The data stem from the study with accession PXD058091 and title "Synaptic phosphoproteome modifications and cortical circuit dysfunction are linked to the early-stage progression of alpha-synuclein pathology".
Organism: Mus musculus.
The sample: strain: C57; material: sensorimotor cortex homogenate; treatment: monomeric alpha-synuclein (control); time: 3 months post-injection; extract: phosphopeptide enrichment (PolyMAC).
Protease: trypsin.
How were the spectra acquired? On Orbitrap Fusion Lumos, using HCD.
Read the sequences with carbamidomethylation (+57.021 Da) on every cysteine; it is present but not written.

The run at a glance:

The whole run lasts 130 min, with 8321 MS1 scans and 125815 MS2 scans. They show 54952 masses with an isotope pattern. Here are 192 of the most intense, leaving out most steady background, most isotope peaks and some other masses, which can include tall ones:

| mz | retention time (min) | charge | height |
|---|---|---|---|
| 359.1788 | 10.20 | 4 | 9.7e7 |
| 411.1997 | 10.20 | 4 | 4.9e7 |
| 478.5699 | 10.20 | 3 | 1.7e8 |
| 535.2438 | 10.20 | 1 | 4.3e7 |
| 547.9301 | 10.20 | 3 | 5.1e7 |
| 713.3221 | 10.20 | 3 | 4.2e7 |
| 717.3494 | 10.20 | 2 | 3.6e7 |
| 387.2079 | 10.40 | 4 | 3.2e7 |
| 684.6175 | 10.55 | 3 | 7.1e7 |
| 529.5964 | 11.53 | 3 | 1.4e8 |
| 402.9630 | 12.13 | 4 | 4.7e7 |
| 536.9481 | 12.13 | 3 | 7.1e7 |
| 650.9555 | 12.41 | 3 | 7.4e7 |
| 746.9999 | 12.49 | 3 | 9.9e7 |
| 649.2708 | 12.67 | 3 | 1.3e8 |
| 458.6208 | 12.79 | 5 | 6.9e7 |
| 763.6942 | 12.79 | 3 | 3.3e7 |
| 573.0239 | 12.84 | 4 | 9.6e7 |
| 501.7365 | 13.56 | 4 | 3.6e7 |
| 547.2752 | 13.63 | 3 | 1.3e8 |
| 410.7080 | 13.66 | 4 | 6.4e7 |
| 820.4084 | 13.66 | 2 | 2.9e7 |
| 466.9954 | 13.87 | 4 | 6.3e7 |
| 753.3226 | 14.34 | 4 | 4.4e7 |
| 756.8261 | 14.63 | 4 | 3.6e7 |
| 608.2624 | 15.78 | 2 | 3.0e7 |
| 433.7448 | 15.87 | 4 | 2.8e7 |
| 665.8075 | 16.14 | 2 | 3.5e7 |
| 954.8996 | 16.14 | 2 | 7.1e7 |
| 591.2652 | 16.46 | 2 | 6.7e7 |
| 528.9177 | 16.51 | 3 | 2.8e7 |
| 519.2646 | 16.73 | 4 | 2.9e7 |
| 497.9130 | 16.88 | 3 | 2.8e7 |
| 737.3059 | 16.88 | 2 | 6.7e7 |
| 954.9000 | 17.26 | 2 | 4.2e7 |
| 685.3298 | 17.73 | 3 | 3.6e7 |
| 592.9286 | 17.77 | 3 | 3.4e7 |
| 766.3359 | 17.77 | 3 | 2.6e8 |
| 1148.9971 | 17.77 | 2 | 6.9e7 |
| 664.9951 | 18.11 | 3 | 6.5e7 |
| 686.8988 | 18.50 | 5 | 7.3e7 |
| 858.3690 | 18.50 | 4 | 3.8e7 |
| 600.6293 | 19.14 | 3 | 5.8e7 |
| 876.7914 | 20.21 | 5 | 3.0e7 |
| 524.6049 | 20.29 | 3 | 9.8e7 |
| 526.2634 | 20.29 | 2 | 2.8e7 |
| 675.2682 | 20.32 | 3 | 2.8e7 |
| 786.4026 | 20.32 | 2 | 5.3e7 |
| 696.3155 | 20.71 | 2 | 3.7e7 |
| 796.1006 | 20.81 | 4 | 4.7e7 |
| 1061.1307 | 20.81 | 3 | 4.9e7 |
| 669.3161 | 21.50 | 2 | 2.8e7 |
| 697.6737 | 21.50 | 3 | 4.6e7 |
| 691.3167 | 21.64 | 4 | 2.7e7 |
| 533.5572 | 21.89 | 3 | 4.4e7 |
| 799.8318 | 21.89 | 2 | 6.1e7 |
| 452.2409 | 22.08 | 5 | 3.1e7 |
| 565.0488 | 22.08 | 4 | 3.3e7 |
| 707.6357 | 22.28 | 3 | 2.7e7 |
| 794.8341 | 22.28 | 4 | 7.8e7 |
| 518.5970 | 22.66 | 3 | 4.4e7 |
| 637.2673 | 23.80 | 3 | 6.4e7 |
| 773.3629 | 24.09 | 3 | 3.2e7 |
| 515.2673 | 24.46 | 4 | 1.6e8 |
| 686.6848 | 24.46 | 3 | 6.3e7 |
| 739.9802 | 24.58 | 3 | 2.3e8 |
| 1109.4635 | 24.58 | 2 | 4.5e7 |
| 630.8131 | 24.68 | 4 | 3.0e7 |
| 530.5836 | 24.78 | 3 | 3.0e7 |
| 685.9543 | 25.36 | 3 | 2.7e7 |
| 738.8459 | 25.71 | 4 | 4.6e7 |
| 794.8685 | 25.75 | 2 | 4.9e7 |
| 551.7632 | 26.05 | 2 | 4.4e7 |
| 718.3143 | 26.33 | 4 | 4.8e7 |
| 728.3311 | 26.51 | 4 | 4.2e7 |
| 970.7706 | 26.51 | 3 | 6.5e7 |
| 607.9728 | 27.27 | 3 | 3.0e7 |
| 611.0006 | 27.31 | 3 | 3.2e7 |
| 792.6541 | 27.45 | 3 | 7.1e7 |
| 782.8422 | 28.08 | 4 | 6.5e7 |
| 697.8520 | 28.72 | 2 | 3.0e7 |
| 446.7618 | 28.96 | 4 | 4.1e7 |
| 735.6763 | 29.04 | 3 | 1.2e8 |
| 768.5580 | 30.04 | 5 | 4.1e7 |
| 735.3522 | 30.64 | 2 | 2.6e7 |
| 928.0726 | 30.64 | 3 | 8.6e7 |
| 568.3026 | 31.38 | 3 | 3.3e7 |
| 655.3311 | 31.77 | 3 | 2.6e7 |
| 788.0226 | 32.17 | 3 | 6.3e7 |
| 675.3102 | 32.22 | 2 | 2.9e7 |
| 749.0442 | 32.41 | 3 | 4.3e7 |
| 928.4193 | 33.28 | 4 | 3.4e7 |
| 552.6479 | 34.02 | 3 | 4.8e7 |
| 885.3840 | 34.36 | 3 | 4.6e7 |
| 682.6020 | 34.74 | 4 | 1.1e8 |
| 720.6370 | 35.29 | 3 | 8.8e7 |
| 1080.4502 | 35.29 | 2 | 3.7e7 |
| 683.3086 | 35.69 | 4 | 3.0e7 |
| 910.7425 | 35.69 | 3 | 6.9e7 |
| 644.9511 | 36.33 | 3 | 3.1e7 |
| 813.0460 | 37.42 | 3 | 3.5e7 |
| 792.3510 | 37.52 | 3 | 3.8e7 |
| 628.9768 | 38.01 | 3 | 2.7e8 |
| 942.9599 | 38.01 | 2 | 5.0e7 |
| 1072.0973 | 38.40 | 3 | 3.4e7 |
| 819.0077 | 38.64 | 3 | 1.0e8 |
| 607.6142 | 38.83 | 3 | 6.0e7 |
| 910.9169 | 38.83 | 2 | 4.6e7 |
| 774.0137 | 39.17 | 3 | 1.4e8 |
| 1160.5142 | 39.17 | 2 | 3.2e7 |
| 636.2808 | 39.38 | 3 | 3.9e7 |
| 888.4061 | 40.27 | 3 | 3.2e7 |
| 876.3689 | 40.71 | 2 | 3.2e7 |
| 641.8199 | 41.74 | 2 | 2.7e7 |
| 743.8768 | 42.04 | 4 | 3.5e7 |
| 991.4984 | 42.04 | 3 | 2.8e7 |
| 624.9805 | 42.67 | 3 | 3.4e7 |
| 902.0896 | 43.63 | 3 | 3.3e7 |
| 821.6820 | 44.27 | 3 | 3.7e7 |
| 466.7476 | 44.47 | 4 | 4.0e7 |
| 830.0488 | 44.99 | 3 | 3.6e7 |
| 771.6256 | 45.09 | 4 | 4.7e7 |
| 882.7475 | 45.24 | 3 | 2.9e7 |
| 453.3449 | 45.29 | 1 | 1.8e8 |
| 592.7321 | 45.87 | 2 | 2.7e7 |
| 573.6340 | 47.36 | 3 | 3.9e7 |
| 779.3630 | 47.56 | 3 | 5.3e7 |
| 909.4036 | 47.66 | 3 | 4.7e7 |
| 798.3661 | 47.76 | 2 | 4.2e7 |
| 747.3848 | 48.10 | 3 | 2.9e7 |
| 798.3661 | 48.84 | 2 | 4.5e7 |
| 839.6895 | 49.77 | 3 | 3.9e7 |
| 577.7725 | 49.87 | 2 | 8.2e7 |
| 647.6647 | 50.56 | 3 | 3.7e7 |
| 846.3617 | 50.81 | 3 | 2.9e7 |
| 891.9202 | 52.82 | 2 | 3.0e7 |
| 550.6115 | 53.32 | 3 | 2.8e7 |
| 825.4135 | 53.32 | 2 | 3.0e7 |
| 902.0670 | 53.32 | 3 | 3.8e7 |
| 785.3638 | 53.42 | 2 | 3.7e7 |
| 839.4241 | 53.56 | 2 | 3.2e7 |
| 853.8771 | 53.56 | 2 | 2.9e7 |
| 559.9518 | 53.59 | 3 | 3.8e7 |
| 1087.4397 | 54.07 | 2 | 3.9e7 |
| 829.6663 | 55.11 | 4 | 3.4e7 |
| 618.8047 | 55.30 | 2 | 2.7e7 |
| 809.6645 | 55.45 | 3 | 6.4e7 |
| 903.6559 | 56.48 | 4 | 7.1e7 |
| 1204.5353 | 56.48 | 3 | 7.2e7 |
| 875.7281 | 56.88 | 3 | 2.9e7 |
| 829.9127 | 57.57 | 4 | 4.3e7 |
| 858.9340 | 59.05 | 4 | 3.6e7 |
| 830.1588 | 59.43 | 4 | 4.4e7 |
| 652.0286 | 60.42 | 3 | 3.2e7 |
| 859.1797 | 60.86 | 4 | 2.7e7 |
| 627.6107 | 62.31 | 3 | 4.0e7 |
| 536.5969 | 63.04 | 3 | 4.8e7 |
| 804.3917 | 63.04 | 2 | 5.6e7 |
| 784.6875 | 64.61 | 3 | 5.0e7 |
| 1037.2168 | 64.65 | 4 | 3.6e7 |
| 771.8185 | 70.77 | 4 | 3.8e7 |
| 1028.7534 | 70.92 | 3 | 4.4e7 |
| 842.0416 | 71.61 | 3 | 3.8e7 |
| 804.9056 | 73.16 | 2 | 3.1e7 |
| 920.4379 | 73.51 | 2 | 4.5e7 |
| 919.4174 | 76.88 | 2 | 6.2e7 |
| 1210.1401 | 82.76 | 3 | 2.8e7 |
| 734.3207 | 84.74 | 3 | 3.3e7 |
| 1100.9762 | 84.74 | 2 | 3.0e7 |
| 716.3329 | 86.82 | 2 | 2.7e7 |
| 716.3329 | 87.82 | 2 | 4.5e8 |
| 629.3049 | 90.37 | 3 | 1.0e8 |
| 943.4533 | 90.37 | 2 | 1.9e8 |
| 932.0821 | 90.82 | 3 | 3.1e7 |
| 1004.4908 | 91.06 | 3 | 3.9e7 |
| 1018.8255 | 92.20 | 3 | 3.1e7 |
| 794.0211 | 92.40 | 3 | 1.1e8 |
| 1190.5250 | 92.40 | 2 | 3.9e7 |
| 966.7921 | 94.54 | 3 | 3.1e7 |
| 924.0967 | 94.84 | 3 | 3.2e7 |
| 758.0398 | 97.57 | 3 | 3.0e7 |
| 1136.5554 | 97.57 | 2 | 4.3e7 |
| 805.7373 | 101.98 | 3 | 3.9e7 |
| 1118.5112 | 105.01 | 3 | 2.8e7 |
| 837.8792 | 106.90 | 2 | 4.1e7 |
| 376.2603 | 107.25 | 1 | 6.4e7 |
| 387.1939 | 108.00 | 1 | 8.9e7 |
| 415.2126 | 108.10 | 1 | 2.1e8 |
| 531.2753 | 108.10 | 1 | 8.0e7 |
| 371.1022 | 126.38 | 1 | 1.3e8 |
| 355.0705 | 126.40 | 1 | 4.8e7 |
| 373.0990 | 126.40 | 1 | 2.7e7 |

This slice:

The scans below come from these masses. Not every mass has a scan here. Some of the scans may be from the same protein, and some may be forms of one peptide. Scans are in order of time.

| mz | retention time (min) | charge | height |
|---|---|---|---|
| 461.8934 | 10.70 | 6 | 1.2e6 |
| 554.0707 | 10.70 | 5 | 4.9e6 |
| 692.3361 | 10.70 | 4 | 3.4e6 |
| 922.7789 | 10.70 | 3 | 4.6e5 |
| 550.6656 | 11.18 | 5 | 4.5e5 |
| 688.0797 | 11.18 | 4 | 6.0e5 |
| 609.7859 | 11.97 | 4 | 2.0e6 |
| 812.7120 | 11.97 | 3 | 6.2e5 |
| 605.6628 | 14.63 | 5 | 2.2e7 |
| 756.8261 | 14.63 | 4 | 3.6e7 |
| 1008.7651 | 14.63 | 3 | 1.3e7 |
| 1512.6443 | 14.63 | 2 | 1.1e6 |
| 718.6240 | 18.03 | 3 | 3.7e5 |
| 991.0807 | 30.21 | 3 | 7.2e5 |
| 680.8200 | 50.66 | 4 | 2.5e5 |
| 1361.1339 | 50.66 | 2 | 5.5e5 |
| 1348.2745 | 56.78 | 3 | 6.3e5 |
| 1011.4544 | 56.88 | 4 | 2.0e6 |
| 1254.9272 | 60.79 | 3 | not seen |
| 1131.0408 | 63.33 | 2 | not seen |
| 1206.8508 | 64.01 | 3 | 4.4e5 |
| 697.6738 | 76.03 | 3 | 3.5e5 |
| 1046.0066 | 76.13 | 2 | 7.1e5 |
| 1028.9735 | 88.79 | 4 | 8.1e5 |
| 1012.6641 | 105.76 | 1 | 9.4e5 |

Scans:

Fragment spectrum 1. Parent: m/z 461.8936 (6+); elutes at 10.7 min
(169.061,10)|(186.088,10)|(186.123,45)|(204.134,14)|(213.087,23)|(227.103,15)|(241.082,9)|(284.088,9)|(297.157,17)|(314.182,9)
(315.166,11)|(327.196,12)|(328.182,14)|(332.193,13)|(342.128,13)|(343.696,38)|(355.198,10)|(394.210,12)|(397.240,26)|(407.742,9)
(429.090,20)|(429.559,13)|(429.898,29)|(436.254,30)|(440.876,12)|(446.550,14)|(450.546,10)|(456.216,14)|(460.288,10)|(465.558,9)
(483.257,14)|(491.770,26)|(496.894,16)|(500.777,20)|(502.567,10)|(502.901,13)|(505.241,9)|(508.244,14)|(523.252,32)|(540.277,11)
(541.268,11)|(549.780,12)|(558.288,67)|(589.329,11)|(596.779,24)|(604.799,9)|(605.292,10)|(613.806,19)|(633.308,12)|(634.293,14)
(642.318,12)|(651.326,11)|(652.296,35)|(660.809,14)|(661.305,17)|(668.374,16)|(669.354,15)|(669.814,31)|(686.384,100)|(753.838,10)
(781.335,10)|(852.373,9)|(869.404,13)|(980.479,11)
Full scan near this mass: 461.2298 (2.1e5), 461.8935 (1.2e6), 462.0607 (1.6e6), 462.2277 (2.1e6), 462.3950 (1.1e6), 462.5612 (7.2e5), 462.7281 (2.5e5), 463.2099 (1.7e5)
Proposed sequence: QGKPEEEAKPDEQGQDEGKPEKQGK (confidence 99%)
Source protein: Transcription elongation factor A protein-like 3 (Tceal3, Q8R0A5)
Peaks accounted for: 204.134 [y2], 332.193 [y3], 460.288 [y4], 589.329 [y5], 686.384 [y6], 343.696 [y6^2], 407.742 [y7^2], 436.254 [y8^2], 500.777 [y9^2], 558.288 [y10^2], 633.308 [y17^3], 186.088 [b2], 314.182 [b3], 540.277 [b5], 869.404 [b8], 605.292 [b11^2], 669.814 [b12^2], 186.123 [y2-H2O], 315.166 [y3-NH3], 668.374 [y6-H2O], 669.354 [y6-NH3], 491.770 [y9-H2O^2], 549.780 [y10-NH3^2], 613.806 [y11-NH3^2], 642.318 [y12-NH3^2], 169.061 [b2-NH3], 297.157 [b3-NH3], 394.210 [b4-NH3], 523.252 [b5-NH3], 652.296 [b6-NH3], 781.335 [b7-NH3], 852.373 [b8-NH3], 980.479 [b9-NH3], 596.779 [b11-NH3^2], 660.809 [b12-H2O^2], 661.305 [b12-NH3^2], 753.838 [b14-NH3^2], 213.087 [int PD], 227.103 [int PE], 342.128 [int PDE], 355.198 [int KPE], 483.257 [int PEKQ]

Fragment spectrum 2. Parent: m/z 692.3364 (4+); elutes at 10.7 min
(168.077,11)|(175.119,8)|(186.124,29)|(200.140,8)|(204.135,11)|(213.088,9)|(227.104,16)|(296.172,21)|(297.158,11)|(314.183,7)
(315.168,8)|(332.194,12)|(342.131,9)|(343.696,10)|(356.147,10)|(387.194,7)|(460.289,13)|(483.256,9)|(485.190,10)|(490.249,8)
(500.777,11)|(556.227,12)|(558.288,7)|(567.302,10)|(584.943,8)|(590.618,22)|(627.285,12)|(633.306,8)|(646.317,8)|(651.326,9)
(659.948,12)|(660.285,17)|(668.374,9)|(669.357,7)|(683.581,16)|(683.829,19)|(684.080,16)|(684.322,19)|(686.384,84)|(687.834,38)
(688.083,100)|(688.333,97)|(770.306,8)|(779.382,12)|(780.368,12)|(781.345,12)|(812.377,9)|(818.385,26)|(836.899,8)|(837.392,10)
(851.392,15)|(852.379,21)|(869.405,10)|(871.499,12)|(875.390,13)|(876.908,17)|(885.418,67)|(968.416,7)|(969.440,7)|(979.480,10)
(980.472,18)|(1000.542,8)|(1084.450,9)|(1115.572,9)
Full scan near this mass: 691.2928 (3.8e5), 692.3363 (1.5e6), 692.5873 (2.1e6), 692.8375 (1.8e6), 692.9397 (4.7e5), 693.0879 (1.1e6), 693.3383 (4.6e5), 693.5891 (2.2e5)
The same neutral mass as scan 1, in a different charge state and at about the same time. The peaks in common include scan 1's y2, y3, y4, y6, y6^2, y9^2, y10^2 and y17^3.
Proposed sequence: QGKPEEEAKPDEQGQDEGKPEKQGK (confidence 99%)
Source protein: Transcription elongation factor A protein-like 3 (Tceal3, Q8R0A5)
Peaks accounted for: 204.135 [y2], 332.194 [y3], 460.289 [y4], 686.384 [y6], 343.696 [y6^2], 871.499 [y8], 1000.542 [y9], 500.777 [y9^2], 1115.572 [y10], 558.288 [y10^2], 779.382 [y14^2], 836.899 [y15^2], 885.418 [y16^2], 590.618 [y16^3], 633.306 [y17^3], 818.385 [y22^3], 314.183 [b3], 869.405 [b8], 812.377 [b22^3], 186.124 [y2-H2O], 315.168 [y3-NH3], 668.374 [y6-H2O], 669.357 [y6-NH3], 876.908 [y16-NH3^2], 168.077 [b2-H2O], 296.172 [b3-H2O], 297.158 [b3-NH3], 781.345 [b7-NH3], 851.392 [b8-H2O], 852.379 [b8-NH3], 979.480 [b9-H2O], 980.472 [b9-NH3], 490.249 [b9-H2O^2], 875.390 [b16-NH3^2], 968.416 [b18-NH3^2], 687.834 [precursor-H2O^4], 688.083 [precursor-NH3^4], 200.140 [int AK], 213.088 [int PD], 227.104 [int PE], 342.131 [int PDE], 356.147 [int PEE], 483.256 [int PEKQ], 485.190 [int PEEE], 556.227 [int PEEEA], 684.322 [int PEEEAK], 688.333 [precursor-NH3^4 iso1]

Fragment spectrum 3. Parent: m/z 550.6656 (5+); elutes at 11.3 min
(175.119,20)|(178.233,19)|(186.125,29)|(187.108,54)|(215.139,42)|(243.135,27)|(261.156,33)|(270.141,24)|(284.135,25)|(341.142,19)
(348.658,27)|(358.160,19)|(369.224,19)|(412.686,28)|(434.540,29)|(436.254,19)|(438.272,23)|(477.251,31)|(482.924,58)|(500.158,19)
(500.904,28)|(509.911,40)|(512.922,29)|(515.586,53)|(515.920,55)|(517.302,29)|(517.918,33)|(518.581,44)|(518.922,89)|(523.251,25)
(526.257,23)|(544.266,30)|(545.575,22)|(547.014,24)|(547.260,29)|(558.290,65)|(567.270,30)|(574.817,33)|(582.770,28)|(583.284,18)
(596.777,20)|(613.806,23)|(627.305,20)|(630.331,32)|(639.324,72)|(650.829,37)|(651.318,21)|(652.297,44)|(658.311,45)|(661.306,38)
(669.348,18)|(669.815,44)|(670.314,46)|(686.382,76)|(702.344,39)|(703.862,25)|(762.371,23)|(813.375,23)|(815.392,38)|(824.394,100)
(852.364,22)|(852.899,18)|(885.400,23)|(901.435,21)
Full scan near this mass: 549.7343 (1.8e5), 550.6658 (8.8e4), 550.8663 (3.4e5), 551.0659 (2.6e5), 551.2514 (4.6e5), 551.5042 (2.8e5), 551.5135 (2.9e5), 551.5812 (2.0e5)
Compared with scan 2, the neutral mass is about 17.02 Da lighter. Recurring here: that scan's y6 and y10^2. Shifted by that mass: that scan's b8 to 852.364.
Proposed sequence: [Gln->pyro-Glu]-QGKPEEEAKPDEQGQDEGKPEKQGK (confidence 90%)
Source protein: Transcription elongation factor A protein-like 3 (Tceal3, Q8R0A5)
Peaks accounted for: 686.382 [y6], 436.254 [y8^2], 558.290 [y10^2], 650.829 [y12^2], 523.251 [b5], 652.297 [b6], 852.364 [b8], 596.777 [b11^2], 661.306 [b12^2], 545.575 [b15^3], 186.125 [y2-H2O], 187.108 [y2-NH3], 669.348 [y6-NH3], 613.806 [y11-NH3^2], 547.260 [precursor-NH3^5]

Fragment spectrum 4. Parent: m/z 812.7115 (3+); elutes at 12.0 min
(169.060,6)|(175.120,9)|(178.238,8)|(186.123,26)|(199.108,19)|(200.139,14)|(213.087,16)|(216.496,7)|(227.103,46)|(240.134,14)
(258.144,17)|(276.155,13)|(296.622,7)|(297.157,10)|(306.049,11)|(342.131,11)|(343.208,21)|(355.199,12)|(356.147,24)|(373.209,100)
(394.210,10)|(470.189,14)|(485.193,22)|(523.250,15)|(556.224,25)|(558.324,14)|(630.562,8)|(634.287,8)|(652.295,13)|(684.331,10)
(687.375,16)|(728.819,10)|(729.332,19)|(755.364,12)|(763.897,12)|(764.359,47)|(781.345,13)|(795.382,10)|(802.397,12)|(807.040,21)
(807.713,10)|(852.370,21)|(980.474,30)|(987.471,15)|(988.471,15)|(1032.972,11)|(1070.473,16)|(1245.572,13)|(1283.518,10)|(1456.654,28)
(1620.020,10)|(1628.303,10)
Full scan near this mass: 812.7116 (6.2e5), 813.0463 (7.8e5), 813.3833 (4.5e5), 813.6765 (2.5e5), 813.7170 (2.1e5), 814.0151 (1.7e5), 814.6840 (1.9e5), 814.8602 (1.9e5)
Relative to scan 3, this peptide measures about 313.18 Da lighter. Recurring here: that scan's b5, b6 and b8. Moved by the same mass: that scan's y6 to 373.209 (y3 here).
Proposed sequence: [Gln->pyro-Glu]-QGKPEEEAKPDEQGQDEGKPEK (confidence 99%)
Source protein: Transcription elongation factor A protein-like 3 (Tceal3, Q8R0A5)
Peaks accounted for: 276.155 [y2], 373.209 [y3], 558.324 [y5], 687.375 [y6], 802.397 [y7], 987.471 [y9], 1456.654 [y13], 728.819 [y13^2], 1070.473 [y19^2], 169.060 [b2], 297.157 [b3], 394.210 [b4], 523.250 [b5], 652.295 [b6], 781.345 [b7], 852.370 [b8], 980.474 [b9], 258.144 [y2-H2O], 355.199 [y3-H2O], 634.287 [b6-H2O], 807.040 [precursor-NH3^3], 186.123 [int GK], 199.108 [int PE-CO], 200.139 [int AK], 213.087 [int PD], 227.103 [int PE], 342.131 [int PDE], 356.147 [int PEE], 470.189 [int PDEQ], 556.224 [int PEEEA], 988.471 [y9 iso1]

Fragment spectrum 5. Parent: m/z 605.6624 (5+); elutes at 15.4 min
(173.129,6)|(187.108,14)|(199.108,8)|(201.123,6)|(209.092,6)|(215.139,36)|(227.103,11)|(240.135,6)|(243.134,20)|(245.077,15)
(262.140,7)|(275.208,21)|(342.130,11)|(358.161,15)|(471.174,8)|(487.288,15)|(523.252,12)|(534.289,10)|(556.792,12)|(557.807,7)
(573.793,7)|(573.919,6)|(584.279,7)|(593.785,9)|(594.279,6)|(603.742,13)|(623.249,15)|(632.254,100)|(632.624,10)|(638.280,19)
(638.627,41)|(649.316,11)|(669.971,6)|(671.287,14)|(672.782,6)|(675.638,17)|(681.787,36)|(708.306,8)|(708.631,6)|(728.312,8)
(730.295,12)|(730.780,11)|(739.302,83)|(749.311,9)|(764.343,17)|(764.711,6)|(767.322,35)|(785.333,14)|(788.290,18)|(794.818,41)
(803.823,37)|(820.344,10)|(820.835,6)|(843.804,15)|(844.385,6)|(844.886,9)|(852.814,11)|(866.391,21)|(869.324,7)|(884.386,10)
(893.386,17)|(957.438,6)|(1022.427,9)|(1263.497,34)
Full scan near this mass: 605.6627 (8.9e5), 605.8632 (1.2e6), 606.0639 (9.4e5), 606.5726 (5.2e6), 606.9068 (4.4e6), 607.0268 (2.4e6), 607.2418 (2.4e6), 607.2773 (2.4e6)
Proposed sequence: EGKPEDEVEPEDEEKS[Phospho]DEEEKPDKK (confidence 90%)
Source protein: a variant or close relative of Transcription elongation factor A protein-like 3 (Tceal3, Q8R0A5)
Peaks accounted for: 275.208 [y2], 487.288 [y4], 893.386 [y14^2], 671.287 [y16^3], 785.333 [b7], 187.108 [y3-NH3^2], 593.785 [y10-H3PO4^2], 844.385 [y14-H3PO4^2], 957.438 [y16-H3PO4^2], 523.252 [b5-H2O], 638.280 [b6-H2O], 767.322 [b7-H2O], 866.391 [b8-H2O], 342.130 [int PED], 358.161 [int EVE], 471.174 [int PEDE], 728.312 [int PEDEEK], 844.886 [y14-H3PO4^2 iso1]

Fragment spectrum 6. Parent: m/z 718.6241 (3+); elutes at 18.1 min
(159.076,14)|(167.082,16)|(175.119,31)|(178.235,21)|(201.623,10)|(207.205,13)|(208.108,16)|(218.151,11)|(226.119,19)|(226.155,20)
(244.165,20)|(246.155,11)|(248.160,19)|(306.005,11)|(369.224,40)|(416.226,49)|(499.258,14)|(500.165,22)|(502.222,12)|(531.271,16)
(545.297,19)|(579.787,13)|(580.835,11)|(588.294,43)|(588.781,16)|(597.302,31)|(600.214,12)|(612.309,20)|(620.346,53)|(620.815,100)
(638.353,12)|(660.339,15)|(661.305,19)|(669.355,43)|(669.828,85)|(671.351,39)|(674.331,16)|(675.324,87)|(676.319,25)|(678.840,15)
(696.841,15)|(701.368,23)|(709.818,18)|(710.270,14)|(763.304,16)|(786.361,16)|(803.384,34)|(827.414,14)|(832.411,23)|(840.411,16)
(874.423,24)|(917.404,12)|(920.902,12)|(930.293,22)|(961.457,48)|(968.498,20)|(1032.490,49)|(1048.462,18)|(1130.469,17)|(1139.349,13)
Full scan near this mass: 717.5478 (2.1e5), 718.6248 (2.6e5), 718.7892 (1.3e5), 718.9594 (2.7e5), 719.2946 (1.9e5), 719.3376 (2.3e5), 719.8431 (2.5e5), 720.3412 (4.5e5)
Proposed sequence: RYSGDS[Phospho]DSSASSAQSGPMGAR (confidence 45%); else RYS[Phospho]GDSDSSASSAQSGPMGAR (confidence 35%)
Localization is not certain.
Source protein: GAS2-like protein 1 (Gas2l1, Q8JZP9)
Peaks accounted for, taking the likeliest candidate: 175.119 [y1], 246.155 [y2], 531.271 [y5], 588.294 [y6], 675.324 [y7], 803.384 [y8], 874.423 [y9], 961.457 [y10], 786.361 [y8-NH3], 763.304 [b7-H3PO4], 930.293 [b8-H2O]

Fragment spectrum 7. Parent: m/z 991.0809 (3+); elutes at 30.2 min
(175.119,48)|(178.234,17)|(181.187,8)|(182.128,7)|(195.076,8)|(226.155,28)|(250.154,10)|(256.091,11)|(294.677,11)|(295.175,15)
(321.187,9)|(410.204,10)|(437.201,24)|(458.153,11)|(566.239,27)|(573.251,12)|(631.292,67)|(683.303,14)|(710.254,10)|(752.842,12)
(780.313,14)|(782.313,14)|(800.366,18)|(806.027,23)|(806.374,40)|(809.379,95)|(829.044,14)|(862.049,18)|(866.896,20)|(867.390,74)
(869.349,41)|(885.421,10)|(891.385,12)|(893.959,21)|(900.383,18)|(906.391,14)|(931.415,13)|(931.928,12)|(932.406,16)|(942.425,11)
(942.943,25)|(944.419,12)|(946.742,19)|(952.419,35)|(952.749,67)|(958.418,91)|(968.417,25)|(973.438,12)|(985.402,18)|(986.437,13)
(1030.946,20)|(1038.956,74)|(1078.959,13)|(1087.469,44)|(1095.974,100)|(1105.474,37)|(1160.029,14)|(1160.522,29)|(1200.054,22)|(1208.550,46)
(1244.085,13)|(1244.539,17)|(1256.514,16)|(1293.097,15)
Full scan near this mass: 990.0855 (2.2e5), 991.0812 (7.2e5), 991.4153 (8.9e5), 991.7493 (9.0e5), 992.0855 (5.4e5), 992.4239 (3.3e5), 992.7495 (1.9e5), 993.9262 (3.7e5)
Proposed sequence: GTDDS[Phospho]PKNSQEDLQDRHVSSEEMMR (confidence 60%); else GT[Phospho]DDSPKNSQEDLQDRHVSSEEMMR (confidence 35%)
Localization is not certain.
Source protein: Transcription elongation factor A protein-like 3 (Tceal3, Q8R0A5) (or a close relative)
Peaks accounted for, taking the likeliest candidate: 175.119 [y1], 437.201 [y3], 566.239 [y4], 782.313 [y6], 869.349 [y7], 968.417 [y8], 1105.474 [y9], 631.292 [y10^2], 752.842 [y12^2], 809.379 [y13^2], 866.896 [y14^2], 931.415 [y15^2], 1038.956 [y17^2], 1095.974 [y18^2], 1160.029 [y19^2], 1208.550 [y20^2], 1087.469 [y9-H2O], 1244.539 [y10-NH3], 800.366 [y13-H2O^2], 986.437 [y16-H2O^2], 1200.054 [y20-NH3^2], 256.091 [b3-H2O], 458.153 [b5-H3PO4], 683.303 [b7-H3PO4], 1256.514 [b12-H3PO4], 958.418 [precursor-H3PO4^3], 985.402 [precursor-NH3^3], 226.155 [int PK], 1160.522 [y19^2 iso1]

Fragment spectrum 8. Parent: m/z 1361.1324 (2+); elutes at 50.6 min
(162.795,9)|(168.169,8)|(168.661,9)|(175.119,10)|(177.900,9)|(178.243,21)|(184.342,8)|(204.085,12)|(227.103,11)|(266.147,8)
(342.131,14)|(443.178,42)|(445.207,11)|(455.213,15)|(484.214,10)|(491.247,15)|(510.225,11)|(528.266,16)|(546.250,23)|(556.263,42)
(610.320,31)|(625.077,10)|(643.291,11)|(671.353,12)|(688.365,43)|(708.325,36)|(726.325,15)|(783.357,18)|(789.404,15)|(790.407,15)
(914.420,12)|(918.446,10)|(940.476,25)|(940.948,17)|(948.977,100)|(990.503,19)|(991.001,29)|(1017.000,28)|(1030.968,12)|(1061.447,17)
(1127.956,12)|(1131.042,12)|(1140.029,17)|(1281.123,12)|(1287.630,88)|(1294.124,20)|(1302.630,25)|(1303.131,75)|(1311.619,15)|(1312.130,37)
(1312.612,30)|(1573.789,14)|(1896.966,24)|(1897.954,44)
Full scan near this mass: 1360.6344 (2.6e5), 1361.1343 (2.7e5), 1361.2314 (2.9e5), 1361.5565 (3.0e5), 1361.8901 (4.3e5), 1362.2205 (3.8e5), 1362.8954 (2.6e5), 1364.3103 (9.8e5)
Proposed sequence: TPEDIST[Phospho]PPEGTKPCLQTPVTSER isolated at M+1 (confidence 90%)
Source protein: Ankyrin-2 (Ank2, Q8C8R3)
Peaks accounted for: 175.119 [y1], 688.365 [y6], 789.404 [y7], 1287.630 [y11], 1573.789 [y14], 1896.966 [y17], 948.977 [y17^2], 443.178 [b4], 556.263 [b5], 643.291 [b6], 940.476 [y17-NH3^2], 990.503 [y18-H3PO4^2], 1030.968 [y18-NH3^2], 1131.042 [y20-NH3^2], 726.325 [b7-H3PO4], 528.266 [a5], 1311.619 [precursor-H3PO4^2], 227.103 [int PE], 342.131 [int PED], 455.213 [int PEDI], 610.320 [int PPEGTK], 790.407 [y7 iso1], 991.001 [y18-H3PO4^2 iso1], 1312.130 [precursor-H3PO4^2 iso1], 1897.954 [y17 iso1]

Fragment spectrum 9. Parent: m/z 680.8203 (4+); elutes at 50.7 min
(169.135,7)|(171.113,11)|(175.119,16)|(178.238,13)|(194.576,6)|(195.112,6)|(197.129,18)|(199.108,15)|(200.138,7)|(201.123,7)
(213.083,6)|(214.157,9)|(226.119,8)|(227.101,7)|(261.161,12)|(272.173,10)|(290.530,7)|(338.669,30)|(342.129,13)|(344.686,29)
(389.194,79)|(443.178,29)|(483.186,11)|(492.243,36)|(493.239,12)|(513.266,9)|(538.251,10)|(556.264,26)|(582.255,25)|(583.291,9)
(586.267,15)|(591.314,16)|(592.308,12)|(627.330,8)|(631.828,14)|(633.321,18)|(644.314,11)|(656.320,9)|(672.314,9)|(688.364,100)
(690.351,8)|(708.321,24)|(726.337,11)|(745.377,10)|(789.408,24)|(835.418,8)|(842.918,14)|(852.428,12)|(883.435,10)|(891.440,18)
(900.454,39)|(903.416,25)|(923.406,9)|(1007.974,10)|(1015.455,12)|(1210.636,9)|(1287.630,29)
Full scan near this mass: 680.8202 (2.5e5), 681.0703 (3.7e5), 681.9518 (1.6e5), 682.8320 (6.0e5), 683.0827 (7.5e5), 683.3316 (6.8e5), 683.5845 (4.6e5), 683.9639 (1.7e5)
Proposed sequence: TPEDIST[Phospho]PPEGTKPCLQTPVTSER (confidence 50%); else TPEDISTPPEGT[Phospho]KPCLQTPVTSER (confidence 25%); else TPEDIS[Phospho]TPPEGTKPCLQTPVTSER (confidence 15%)
Localization is not certain.
Source protein: Ankyrin-2 (Ank2, Q8C8R3)
Peaks accounted for, taking the likeliest candidate: 175.119 [y1], 492.243 [y4], 591.314 [y5], 688.364 [y6], 344.686 [y6^2], 789.408 [y7], 1287.630 [y11], 644.314 [y11^2], 900.454 [y16^2], 199.108 [b2], 443.178 [b4], 556.264 [b5], 842.918 [y15-H2O^2], 891.440 [y16-H2O^2], 538.251 [b5-H2O], 726.337 [b7-H3PO4], 708.321 [b13-H2O^2], 171.113 [a2], 656.320 [precursor-H3PO4^4], 169.135 [int PV-CO], 195.112 [int PP], 197.129 [int PV], 201.123 [int IS], 227.101 [int PE], 342.129 [int PED], 513.266 [int PEGTK]

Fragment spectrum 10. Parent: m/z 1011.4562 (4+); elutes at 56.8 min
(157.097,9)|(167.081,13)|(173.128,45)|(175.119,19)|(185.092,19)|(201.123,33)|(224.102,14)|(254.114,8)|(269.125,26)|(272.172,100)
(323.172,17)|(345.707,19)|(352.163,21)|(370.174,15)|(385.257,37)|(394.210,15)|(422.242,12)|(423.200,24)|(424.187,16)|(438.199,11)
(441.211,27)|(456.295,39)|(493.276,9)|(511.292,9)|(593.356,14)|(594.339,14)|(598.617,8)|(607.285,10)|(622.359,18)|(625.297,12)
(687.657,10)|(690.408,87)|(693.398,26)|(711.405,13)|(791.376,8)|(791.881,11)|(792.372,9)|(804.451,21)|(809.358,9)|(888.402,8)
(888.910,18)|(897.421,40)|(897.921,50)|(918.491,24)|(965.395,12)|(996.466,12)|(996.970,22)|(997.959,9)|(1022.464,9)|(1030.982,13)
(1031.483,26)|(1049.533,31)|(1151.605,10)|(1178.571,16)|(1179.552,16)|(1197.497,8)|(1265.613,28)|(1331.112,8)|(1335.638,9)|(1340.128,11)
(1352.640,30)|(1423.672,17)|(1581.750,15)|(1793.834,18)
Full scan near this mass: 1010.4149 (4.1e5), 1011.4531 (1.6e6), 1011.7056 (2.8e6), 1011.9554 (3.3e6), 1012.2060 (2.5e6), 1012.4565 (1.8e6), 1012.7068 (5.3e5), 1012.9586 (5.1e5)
Proposed sequence: TVVGPSVAPGNTAPS[Phospho]PSSPTS[Phospho]PTPDGTASSEMNNPHAIPR (confidence 45%); else TVVGPSVAPGNTAPSPSS[Phospho]PTS[Phospho]PTPDGTASSEMNNPHAIPR (confidence 30%); else TVVGPSVAPGNTAPSPS[Phospho]SPTS[Phospho]PTPDGTASSEMNNPHAIPR (confidence 10%); else TVVGPSVAPGNTAPS[Phospho]PSS[Phospho]PTSPTPDGTASSEMNNPHAIPR (confidence 5%)
Localization is not certain.
Source protein: Protein numb homolog (Numb, Q9QZS3)
Peaks accounted for, taking the likeliest candidate: 175.119 [y1], 272.172 [y2], 385.257 [y3], 456.295 [y4], 593.356 [y5], 690.408 [y6], 345.707 [y6^2], 804.451 [y7], 918.491 [y8], 1049.533 [y9], 1178.571 [y10], 1265.613 [y11], 1352.640 [y12], 1423.672 [y13], 1581.750 [y15], 791.376 [y15^2], 1793.834 [y17], 897.421 [y17^2], 598.617 [y17^3], 996.466 [y19^2], 201.123 [b2], 711.405 [b8], 1151.605 [b13], 394.210 [y7-NH3^2], 888.402 [y17-H2O^2], 888.910 [y17-NH3^2], 1030.982 [y20-H3PO4^2], 622.359 [b7-H2O], 693.398 [b8-H2O], 173.128 [a2], 157.097 [int VG], 167.081 [int PS-H2O], 185.092 [int PS], 269.125 [int PGN], 370.174 [int PGNT], 441.211 [int PGNTA], 791.881 [y15^2 iso1], 897.921 [y17^2 iso1], 996.970 [y19^2 iso1], 1031.483 [y20-H3PO4^2 iso1]

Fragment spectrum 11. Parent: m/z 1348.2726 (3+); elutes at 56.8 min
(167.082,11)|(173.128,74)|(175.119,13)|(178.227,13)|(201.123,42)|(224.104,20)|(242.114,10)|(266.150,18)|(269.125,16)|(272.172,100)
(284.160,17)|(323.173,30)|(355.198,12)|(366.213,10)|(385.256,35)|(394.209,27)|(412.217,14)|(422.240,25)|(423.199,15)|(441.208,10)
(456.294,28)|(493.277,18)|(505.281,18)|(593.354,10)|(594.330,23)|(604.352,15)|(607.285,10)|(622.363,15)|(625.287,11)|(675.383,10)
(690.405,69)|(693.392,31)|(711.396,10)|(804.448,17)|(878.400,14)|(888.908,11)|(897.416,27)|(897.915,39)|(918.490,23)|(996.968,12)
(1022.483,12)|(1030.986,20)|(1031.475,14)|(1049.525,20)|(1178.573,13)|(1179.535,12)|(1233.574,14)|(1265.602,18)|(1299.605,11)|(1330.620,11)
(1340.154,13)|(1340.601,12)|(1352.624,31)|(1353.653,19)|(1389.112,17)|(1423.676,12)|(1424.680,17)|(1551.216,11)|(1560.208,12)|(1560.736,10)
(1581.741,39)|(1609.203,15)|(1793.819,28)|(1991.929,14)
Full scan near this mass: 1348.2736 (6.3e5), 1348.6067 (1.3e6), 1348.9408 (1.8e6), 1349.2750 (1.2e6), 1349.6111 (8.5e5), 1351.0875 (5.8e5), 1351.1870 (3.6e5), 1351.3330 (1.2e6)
Proposed sequence: TVVGPSVAPGNTAPS[Phospho]PSSPTS[Phospho]PTPDGTASSEMNNPHAIPR (confidence 30%); else TVVGPSVAPGNTAPSPSS[Phospho]PTS[Phospho]PTPDGTASSEMNNPHAIPR (confidence 15%); else TVVGPSVAPGNT[Phospho]APSPSSPTS[Phospho]PTPDGTASSEMNNPHAIPR (confidence 10%); else TVVGPSVAPGNTAPS[Phospho]PSS[Phospho]PTSPTPDGTASSEMNNPHAIPR (confidence 5%)
Localization is not certain.
Source protein: Protein numb homolog (Numb, Q9QZS3), if the peptide is right
Peaks accounted for, taking the likeliest candidate: 175.119 [y1], 272.172 [y2], 385.256 [y3], 456.294 [y4], 593.354 [y5], 690.405 [y6], 804.448 [y7], 918.490 [y8], 1049.525 [y9], 1178.573 [y10], 1265.602 [y11], 1352.624 [y12], 1423.676 [y13], 1581.741 [y15], 1793.819 [y17], 897.416 [y17^2], 1991.929 [y19], 201.123 [b2], 711.396 [b8], 394.209 [y7-NH3^2], 888.908 [y17-NH3^2], 1030.986 [y20-H3PO4^2], 622.363 [b7-H2O], 693.392 [b8-H2O], 173.128 [a2], 224.104 [int GPS-H2O], 242.114 [int GPS], 266.150 [int PSV-H2O], 269.125 [int PGN], 284.160 [int PSV], 355.198 [int PSVA], 441.208 [int PGNTA], 897.915 [y17^2 iso1], 1424.680 [y13 iso1]

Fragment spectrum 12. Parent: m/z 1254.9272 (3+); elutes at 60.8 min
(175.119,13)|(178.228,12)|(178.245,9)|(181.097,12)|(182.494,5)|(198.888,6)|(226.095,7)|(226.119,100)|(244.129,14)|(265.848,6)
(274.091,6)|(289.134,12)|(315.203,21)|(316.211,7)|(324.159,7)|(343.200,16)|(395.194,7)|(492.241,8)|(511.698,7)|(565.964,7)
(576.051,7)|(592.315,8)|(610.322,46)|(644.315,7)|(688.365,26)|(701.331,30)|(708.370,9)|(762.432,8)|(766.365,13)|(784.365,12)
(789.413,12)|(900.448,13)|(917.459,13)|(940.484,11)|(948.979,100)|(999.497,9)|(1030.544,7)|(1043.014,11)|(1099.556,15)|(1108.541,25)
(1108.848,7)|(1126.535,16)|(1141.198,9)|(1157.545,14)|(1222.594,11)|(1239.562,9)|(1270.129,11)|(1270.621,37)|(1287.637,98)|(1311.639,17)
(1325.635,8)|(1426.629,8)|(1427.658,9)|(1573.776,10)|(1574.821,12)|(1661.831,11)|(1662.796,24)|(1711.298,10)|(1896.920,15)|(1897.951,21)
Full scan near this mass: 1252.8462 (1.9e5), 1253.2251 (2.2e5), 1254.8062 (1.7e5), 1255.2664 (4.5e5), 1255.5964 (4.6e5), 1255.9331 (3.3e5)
Proposed sequence: ATAVPDSLCKT[Phospho]PEDISTPPEGTKPCLQTPVTSER (confidence 95%)
Source protein: Ankyrin-2 (Ank2, Q8C8R3)
Peaks accounted for: 175.119 [y1], 492.241 [y4], 688.365 [y6], 789.413 [y7], 917.459 [y8], 1030.544 [y9], 1287.637 [y11], 644.315 [y11^2], 708.370 [y12^2], 1573.776 [y14], 900.448 [y16^2], 1896.920 [y17], 948.979 [y17^2], 999.497 [y18^2], 1043.014 [y19^2], 1099.556 [y20^2], 1270.129 [y23^2], 244.129 [b3], 343.200 [b4], 1270.621 [y11-NH3], 1311.639 [y24-H3PO4^2], 1661.831 [y30-H3PO4^2], 226.119 [b3-H2O], 1126.535 [b11-H3PO4], 315.203 [a4], 289.134 [int CK], 610.322 [int PPEGTK], 701.331 [int PDSLCK]

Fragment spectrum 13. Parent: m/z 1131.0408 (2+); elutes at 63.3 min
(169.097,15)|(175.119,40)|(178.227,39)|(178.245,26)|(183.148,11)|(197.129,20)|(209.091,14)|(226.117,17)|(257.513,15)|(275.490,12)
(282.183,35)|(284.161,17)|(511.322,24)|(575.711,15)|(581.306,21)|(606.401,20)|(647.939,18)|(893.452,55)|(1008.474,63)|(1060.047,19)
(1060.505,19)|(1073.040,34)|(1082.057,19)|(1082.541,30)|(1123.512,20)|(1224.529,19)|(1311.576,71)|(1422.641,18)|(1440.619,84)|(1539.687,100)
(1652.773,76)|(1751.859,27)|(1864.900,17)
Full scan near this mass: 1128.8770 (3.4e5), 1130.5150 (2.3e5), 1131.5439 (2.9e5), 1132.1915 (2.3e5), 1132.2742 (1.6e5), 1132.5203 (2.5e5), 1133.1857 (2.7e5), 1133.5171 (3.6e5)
Proposed sequence: KT[Phospho]SLVIVESTDDQSQVFER (confidence 50%); else KTS[Phospho]LVIVESTDDQSQVFER (confidence 50%)
Localization is not certain.
Source protein: Ankyrin-2 (Ank2, Q8C8R3)
Peaks accounted for, taking the likeliest candidate: 175.119 [y1], 893.452 [y7], 1008.474 [y8], 1123.512 [y9], 1224.529 [y10], 1311.576 [y11], 1440.619 [y12], 1539.687 [y13], 1652.773 [y14], 1751.859 [y15], 1864.900 [y16], 511.322 [b5-H3PO4], 1082.057 [precursor-H3PO4^2]

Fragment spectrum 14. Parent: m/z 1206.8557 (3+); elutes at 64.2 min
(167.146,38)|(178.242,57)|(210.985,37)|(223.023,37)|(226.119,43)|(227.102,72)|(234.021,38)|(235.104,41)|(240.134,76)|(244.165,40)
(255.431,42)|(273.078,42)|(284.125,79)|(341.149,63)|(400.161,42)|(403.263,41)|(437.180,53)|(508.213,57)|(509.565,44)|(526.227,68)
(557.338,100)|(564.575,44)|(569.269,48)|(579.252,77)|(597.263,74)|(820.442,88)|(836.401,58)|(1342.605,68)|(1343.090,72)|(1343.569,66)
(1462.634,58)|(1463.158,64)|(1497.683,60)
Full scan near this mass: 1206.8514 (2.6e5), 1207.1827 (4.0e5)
Proposed sequence: GGPEGGAAPAAPCAAGSGPADTEMEEVFDHGS[Phospho]PGKQK isolated at M+1 (confidence 60%)
Source protein: SWI/SNF-related matrix-associated actin-dependent regulator of chromatin subfamily A member 5 (Smarca5, Q91ZW3), if the peptide is right
Peaks accounted for: 403.263 [y3], 557.338 [y5], 1462.634 [y28^2], 341.149 [b4], 526.227 [b7], 597.263 [b8], 836.401 [b11], 820.442 [y8-H3PO4], 1342.605 [y26-H3PO4^2], 1497.683 [y30-H3PO4^2], 437.180 [b6-H2O], 508.213 [b7-H2O], 579.252 [b8-H2O], 569.269 [a8], 226.119 [int GPA], 227.102 [int PE], 240.134 [int AAP], 284.125 [int GPE], 400.161 [int FDH]

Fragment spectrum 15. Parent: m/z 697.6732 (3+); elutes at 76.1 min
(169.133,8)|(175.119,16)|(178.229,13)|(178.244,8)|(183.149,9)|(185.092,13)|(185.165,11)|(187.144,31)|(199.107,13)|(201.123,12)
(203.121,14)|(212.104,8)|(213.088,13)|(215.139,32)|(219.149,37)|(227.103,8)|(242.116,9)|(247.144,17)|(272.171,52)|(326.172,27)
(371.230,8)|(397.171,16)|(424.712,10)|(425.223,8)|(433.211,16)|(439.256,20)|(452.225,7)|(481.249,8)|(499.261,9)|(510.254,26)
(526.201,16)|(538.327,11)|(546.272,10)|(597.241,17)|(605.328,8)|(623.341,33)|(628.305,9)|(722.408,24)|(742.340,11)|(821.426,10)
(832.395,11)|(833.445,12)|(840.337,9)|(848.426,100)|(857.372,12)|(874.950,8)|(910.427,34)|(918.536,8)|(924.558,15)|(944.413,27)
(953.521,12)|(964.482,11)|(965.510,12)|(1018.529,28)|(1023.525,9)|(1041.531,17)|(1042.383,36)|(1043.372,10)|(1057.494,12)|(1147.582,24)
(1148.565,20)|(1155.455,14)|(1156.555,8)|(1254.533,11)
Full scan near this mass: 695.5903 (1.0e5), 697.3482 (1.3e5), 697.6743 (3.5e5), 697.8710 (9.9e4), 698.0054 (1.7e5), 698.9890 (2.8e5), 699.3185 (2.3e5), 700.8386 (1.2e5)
Proposed sequence: LTPSPDIIVLSDNEASS[Phospho]PR (confidence 90%); else LTPSPDIIVLSDNEAS[Phospho]SPR (confidence 5%)
Localization is not certain.
Source protein: Transcriptional repressor p66-beta (Gatad2b, Q8VHR5)
Peaks accounted for, taking the likeliest candidate: 175.119 [y1], 272.171 [y2], 526.201 [y4], 597.241 [y5], 1042.383 [y9], 1254.533 [y11], 215.139 [b2], 499.261 [y5-H3PO4], 628.305 [y6-H3PO4], 742.340 [y7-H3PO4], 857.372 [y8-H3PO4], 944.413 [y9-H3PO4], 1057.494 [y10-H3PO4], 1156.555 [y11-H3PO4], 918.536 [b9-H2O], 187.144 [a2], 326.172 [int PDI], 397.171 [int PSPD], 439.256 [int PDII], 510.254 [int PSPDI], 538.327 [int PDIIV], 623.341 [int PSPDII]

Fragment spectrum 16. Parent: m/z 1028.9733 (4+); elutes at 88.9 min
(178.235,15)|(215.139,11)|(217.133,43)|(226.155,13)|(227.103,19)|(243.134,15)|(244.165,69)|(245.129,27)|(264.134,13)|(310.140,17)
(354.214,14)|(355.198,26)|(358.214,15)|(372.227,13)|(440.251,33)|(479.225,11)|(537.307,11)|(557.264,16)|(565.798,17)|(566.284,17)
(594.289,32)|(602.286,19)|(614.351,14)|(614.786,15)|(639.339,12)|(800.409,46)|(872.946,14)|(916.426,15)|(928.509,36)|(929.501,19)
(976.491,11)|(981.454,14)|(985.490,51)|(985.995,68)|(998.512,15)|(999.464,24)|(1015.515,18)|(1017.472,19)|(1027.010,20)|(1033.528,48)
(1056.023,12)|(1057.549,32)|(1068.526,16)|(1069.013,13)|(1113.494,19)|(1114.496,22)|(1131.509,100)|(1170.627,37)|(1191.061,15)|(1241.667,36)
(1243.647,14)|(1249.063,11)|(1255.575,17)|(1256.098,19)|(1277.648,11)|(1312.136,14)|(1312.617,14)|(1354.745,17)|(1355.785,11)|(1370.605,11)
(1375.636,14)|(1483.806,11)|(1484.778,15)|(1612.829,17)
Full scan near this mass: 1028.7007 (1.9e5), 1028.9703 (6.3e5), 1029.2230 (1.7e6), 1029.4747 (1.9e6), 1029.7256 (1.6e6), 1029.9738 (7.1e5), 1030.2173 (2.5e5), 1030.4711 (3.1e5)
Proposed sequence: KLES[Phospho]PPPSTNPFLEDETT[Phospho]PEMEELALEKGELEQPK (confidence 95%)
Source protein: Vacuolar protein sorting-associated protein 53 homolog (Vps53, Q8CCB4)
Peaks accounted for: 244.165 [y2], 372.227 [y3], 614.351 [y5], 800.409 [y7], 928.509 [y8], 1057.549 [y9], 1170.627 [y10], 1241.667 [y11], 1354.745 [y12], 1483.806 [y13], 1612.829 [y14], 985.490 [y17^2], 1191.061 [y20^2], 916.426 [b8], 1017.472 [b9], 1131.509 [b10], 614.786 [b11^2], 1375.636 [b12], 226.155 [y2-H2O], 354.214 [y3-H2O], 355.198 [y3-NH3], 976.491 [y17-H2O^2], 1027.010 [y18-H3PO4^2], 440.251 [b4-H3PO4], 537.307 [b5-H3PO4], 999.464 [b9-H2O], 1033.528 [b10-H3PO4], 1113.494 [b10-H2O], 1114.496 [b10-NH3], 565.798 [b11-H3PO4^2], 1277.648 [b12-H3PO4], 639.339 [b12-H3PO4^2], 215.139 [int LE-CO], 217.133 [int PF-CO], 227.103 [int PE], 243.134 [int LE], 245.129 [int PF], 358.214 [int PFL], 594.289 [int PPPSTN], 602.286 [int PFLED], 985.995 [y17^2 iso1]

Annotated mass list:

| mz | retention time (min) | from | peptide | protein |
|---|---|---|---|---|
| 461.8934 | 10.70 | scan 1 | QGKPEEEAKPDEQGQDEGKPEKQGK | Tceal3 |
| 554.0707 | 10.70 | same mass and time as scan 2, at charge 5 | QGKPEEEAKPDEQGQDEGKPEKQGK | Tceal3 |
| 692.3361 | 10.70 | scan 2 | QGKPEEEAKPDEQGQDEGKPEKQGK | Tceal3 |
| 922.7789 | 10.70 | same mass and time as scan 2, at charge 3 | QGKPEEEAKPDEQGQDEGKPEKQGK | Tceal3 |
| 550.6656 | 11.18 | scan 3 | [Gln->pyro-Glu]-QGKPEEEAKPDEQGQDEGKPEKQGK | Tceal3 |
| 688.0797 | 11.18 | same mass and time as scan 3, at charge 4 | [Gln->pyro-Glu]-QGKPEEEAKPDEQGQDEGKPEKQGK | Tceal3 |
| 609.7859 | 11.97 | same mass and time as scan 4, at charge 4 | [Gln->pyro-Glu]-QGKPEEEAKPDEQGQDEGKPEK | Tceal3 |
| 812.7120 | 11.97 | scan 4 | [Gln->pyro-Glu]-QGKPEEEAKPDEQGQDEGKPEK | Tceal3 |
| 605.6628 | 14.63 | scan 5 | EGKPEDEVEPEDEEKS[Phospho]DEEEKPDKK | a variant or close relative of Tceal3 |
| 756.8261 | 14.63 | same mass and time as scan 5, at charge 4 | EGKPEDEVEPEDEEKS[Phospho]DEEEKPDKK | a variant or close relative of Tceal3 |
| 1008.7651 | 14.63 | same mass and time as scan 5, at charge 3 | EGKPEDEVEPEDEEKS[Phospho]DEEEKPDKK | a variant or close relative of Tceal3 |
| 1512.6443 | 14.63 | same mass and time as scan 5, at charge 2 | EGKPEDEVEPEDEEKS[Phospho]DEEEKPDKK | a variant or close relative of Tceal3 |
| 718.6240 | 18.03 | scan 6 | RYSGDS[Phospho]DSSASSAQSGPMGAR (site uncertain) | Gas2l1 |
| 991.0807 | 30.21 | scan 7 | GTDDS[Phospho]PKNSQEDLQDRHVSSEEMMR (site uncertain) | Tceal3 (or a close relative) |
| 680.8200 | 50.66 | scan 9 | TPEDIST[Phospho]PPEGTKPCLQTPVTSER (site uncertain) | Ank2 |
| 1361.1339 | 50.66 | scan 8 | TPEDIST[Phospho]PPEGTKPCLQTPVTSER isolated at M+1 | Ank2 |
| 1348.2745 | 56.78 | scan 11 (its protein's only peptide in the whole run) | TVVGPSVAPGNTAPS[Phospho]PSSPTS[Phospho]PTPDGTASSEMNNPHAIPR (only a guess) | Numb, if the peptide is right (rests on one peptide) |
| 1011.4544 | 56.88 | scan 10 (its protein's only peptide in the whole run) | TVVGPSVAPGNTAPS[Phospho]PSSPTS[Phospho]PTPDGTASSEMNNPHAIPR (site uncertain) | Numb (rests on one peptide) |
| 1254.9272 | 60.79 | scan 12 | ATAVPDSLCKT[Phospho]PEDISTPPEGTKPCLQTPVTSER | Ank2 |
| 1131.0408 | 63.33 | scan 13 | KT[Phospho]SLVIVESTDDQSQVFER (site uncertain) | Ank2 |
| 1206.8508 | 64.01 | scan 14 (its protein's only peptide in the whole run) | GGPEGGAAPAAPCAAGSGPADTEMEEVFDHGS[Phospho]PGKQK isolated at M+1 (uncertain) | Smarca5, if the peptide is right (rests on one peptide) |
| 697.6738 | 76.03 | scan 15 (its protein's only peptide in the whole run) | LTPSPDIIVLSDNEASS[Phospho]PR (site uncertain) | Gatad2b (rests on one peptide) |
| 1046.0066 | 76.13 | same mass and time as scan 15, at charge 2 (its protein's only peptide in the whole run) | LTPSPDIIVLSDNEASS[Phospho]PR (site uncertain) | Gatad2b (rests on one peptide) |
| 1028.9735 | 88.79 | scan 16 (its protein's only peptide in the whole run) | KLES[Phospho]PPPSTNPFLEDETT[Phospho]PEMEELALEKGELEQPK | Vps53 (rests on one peptide) |
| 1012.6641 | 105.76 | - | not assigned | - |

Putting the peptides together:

- Scans 1, 2, 3, 4, 5 and 7: 4 peptides of Transcription elongation factor A protein-like 3 (Tceal3, Q8R0A5) or of its close relatives.
- Scans 8, 9, 12 and 13: 3 peptides of Ankyrin-2 (Ank2, Q8C8R3). These scans cover residues 3729-3762 and 3784-3802 of its 3898 residues.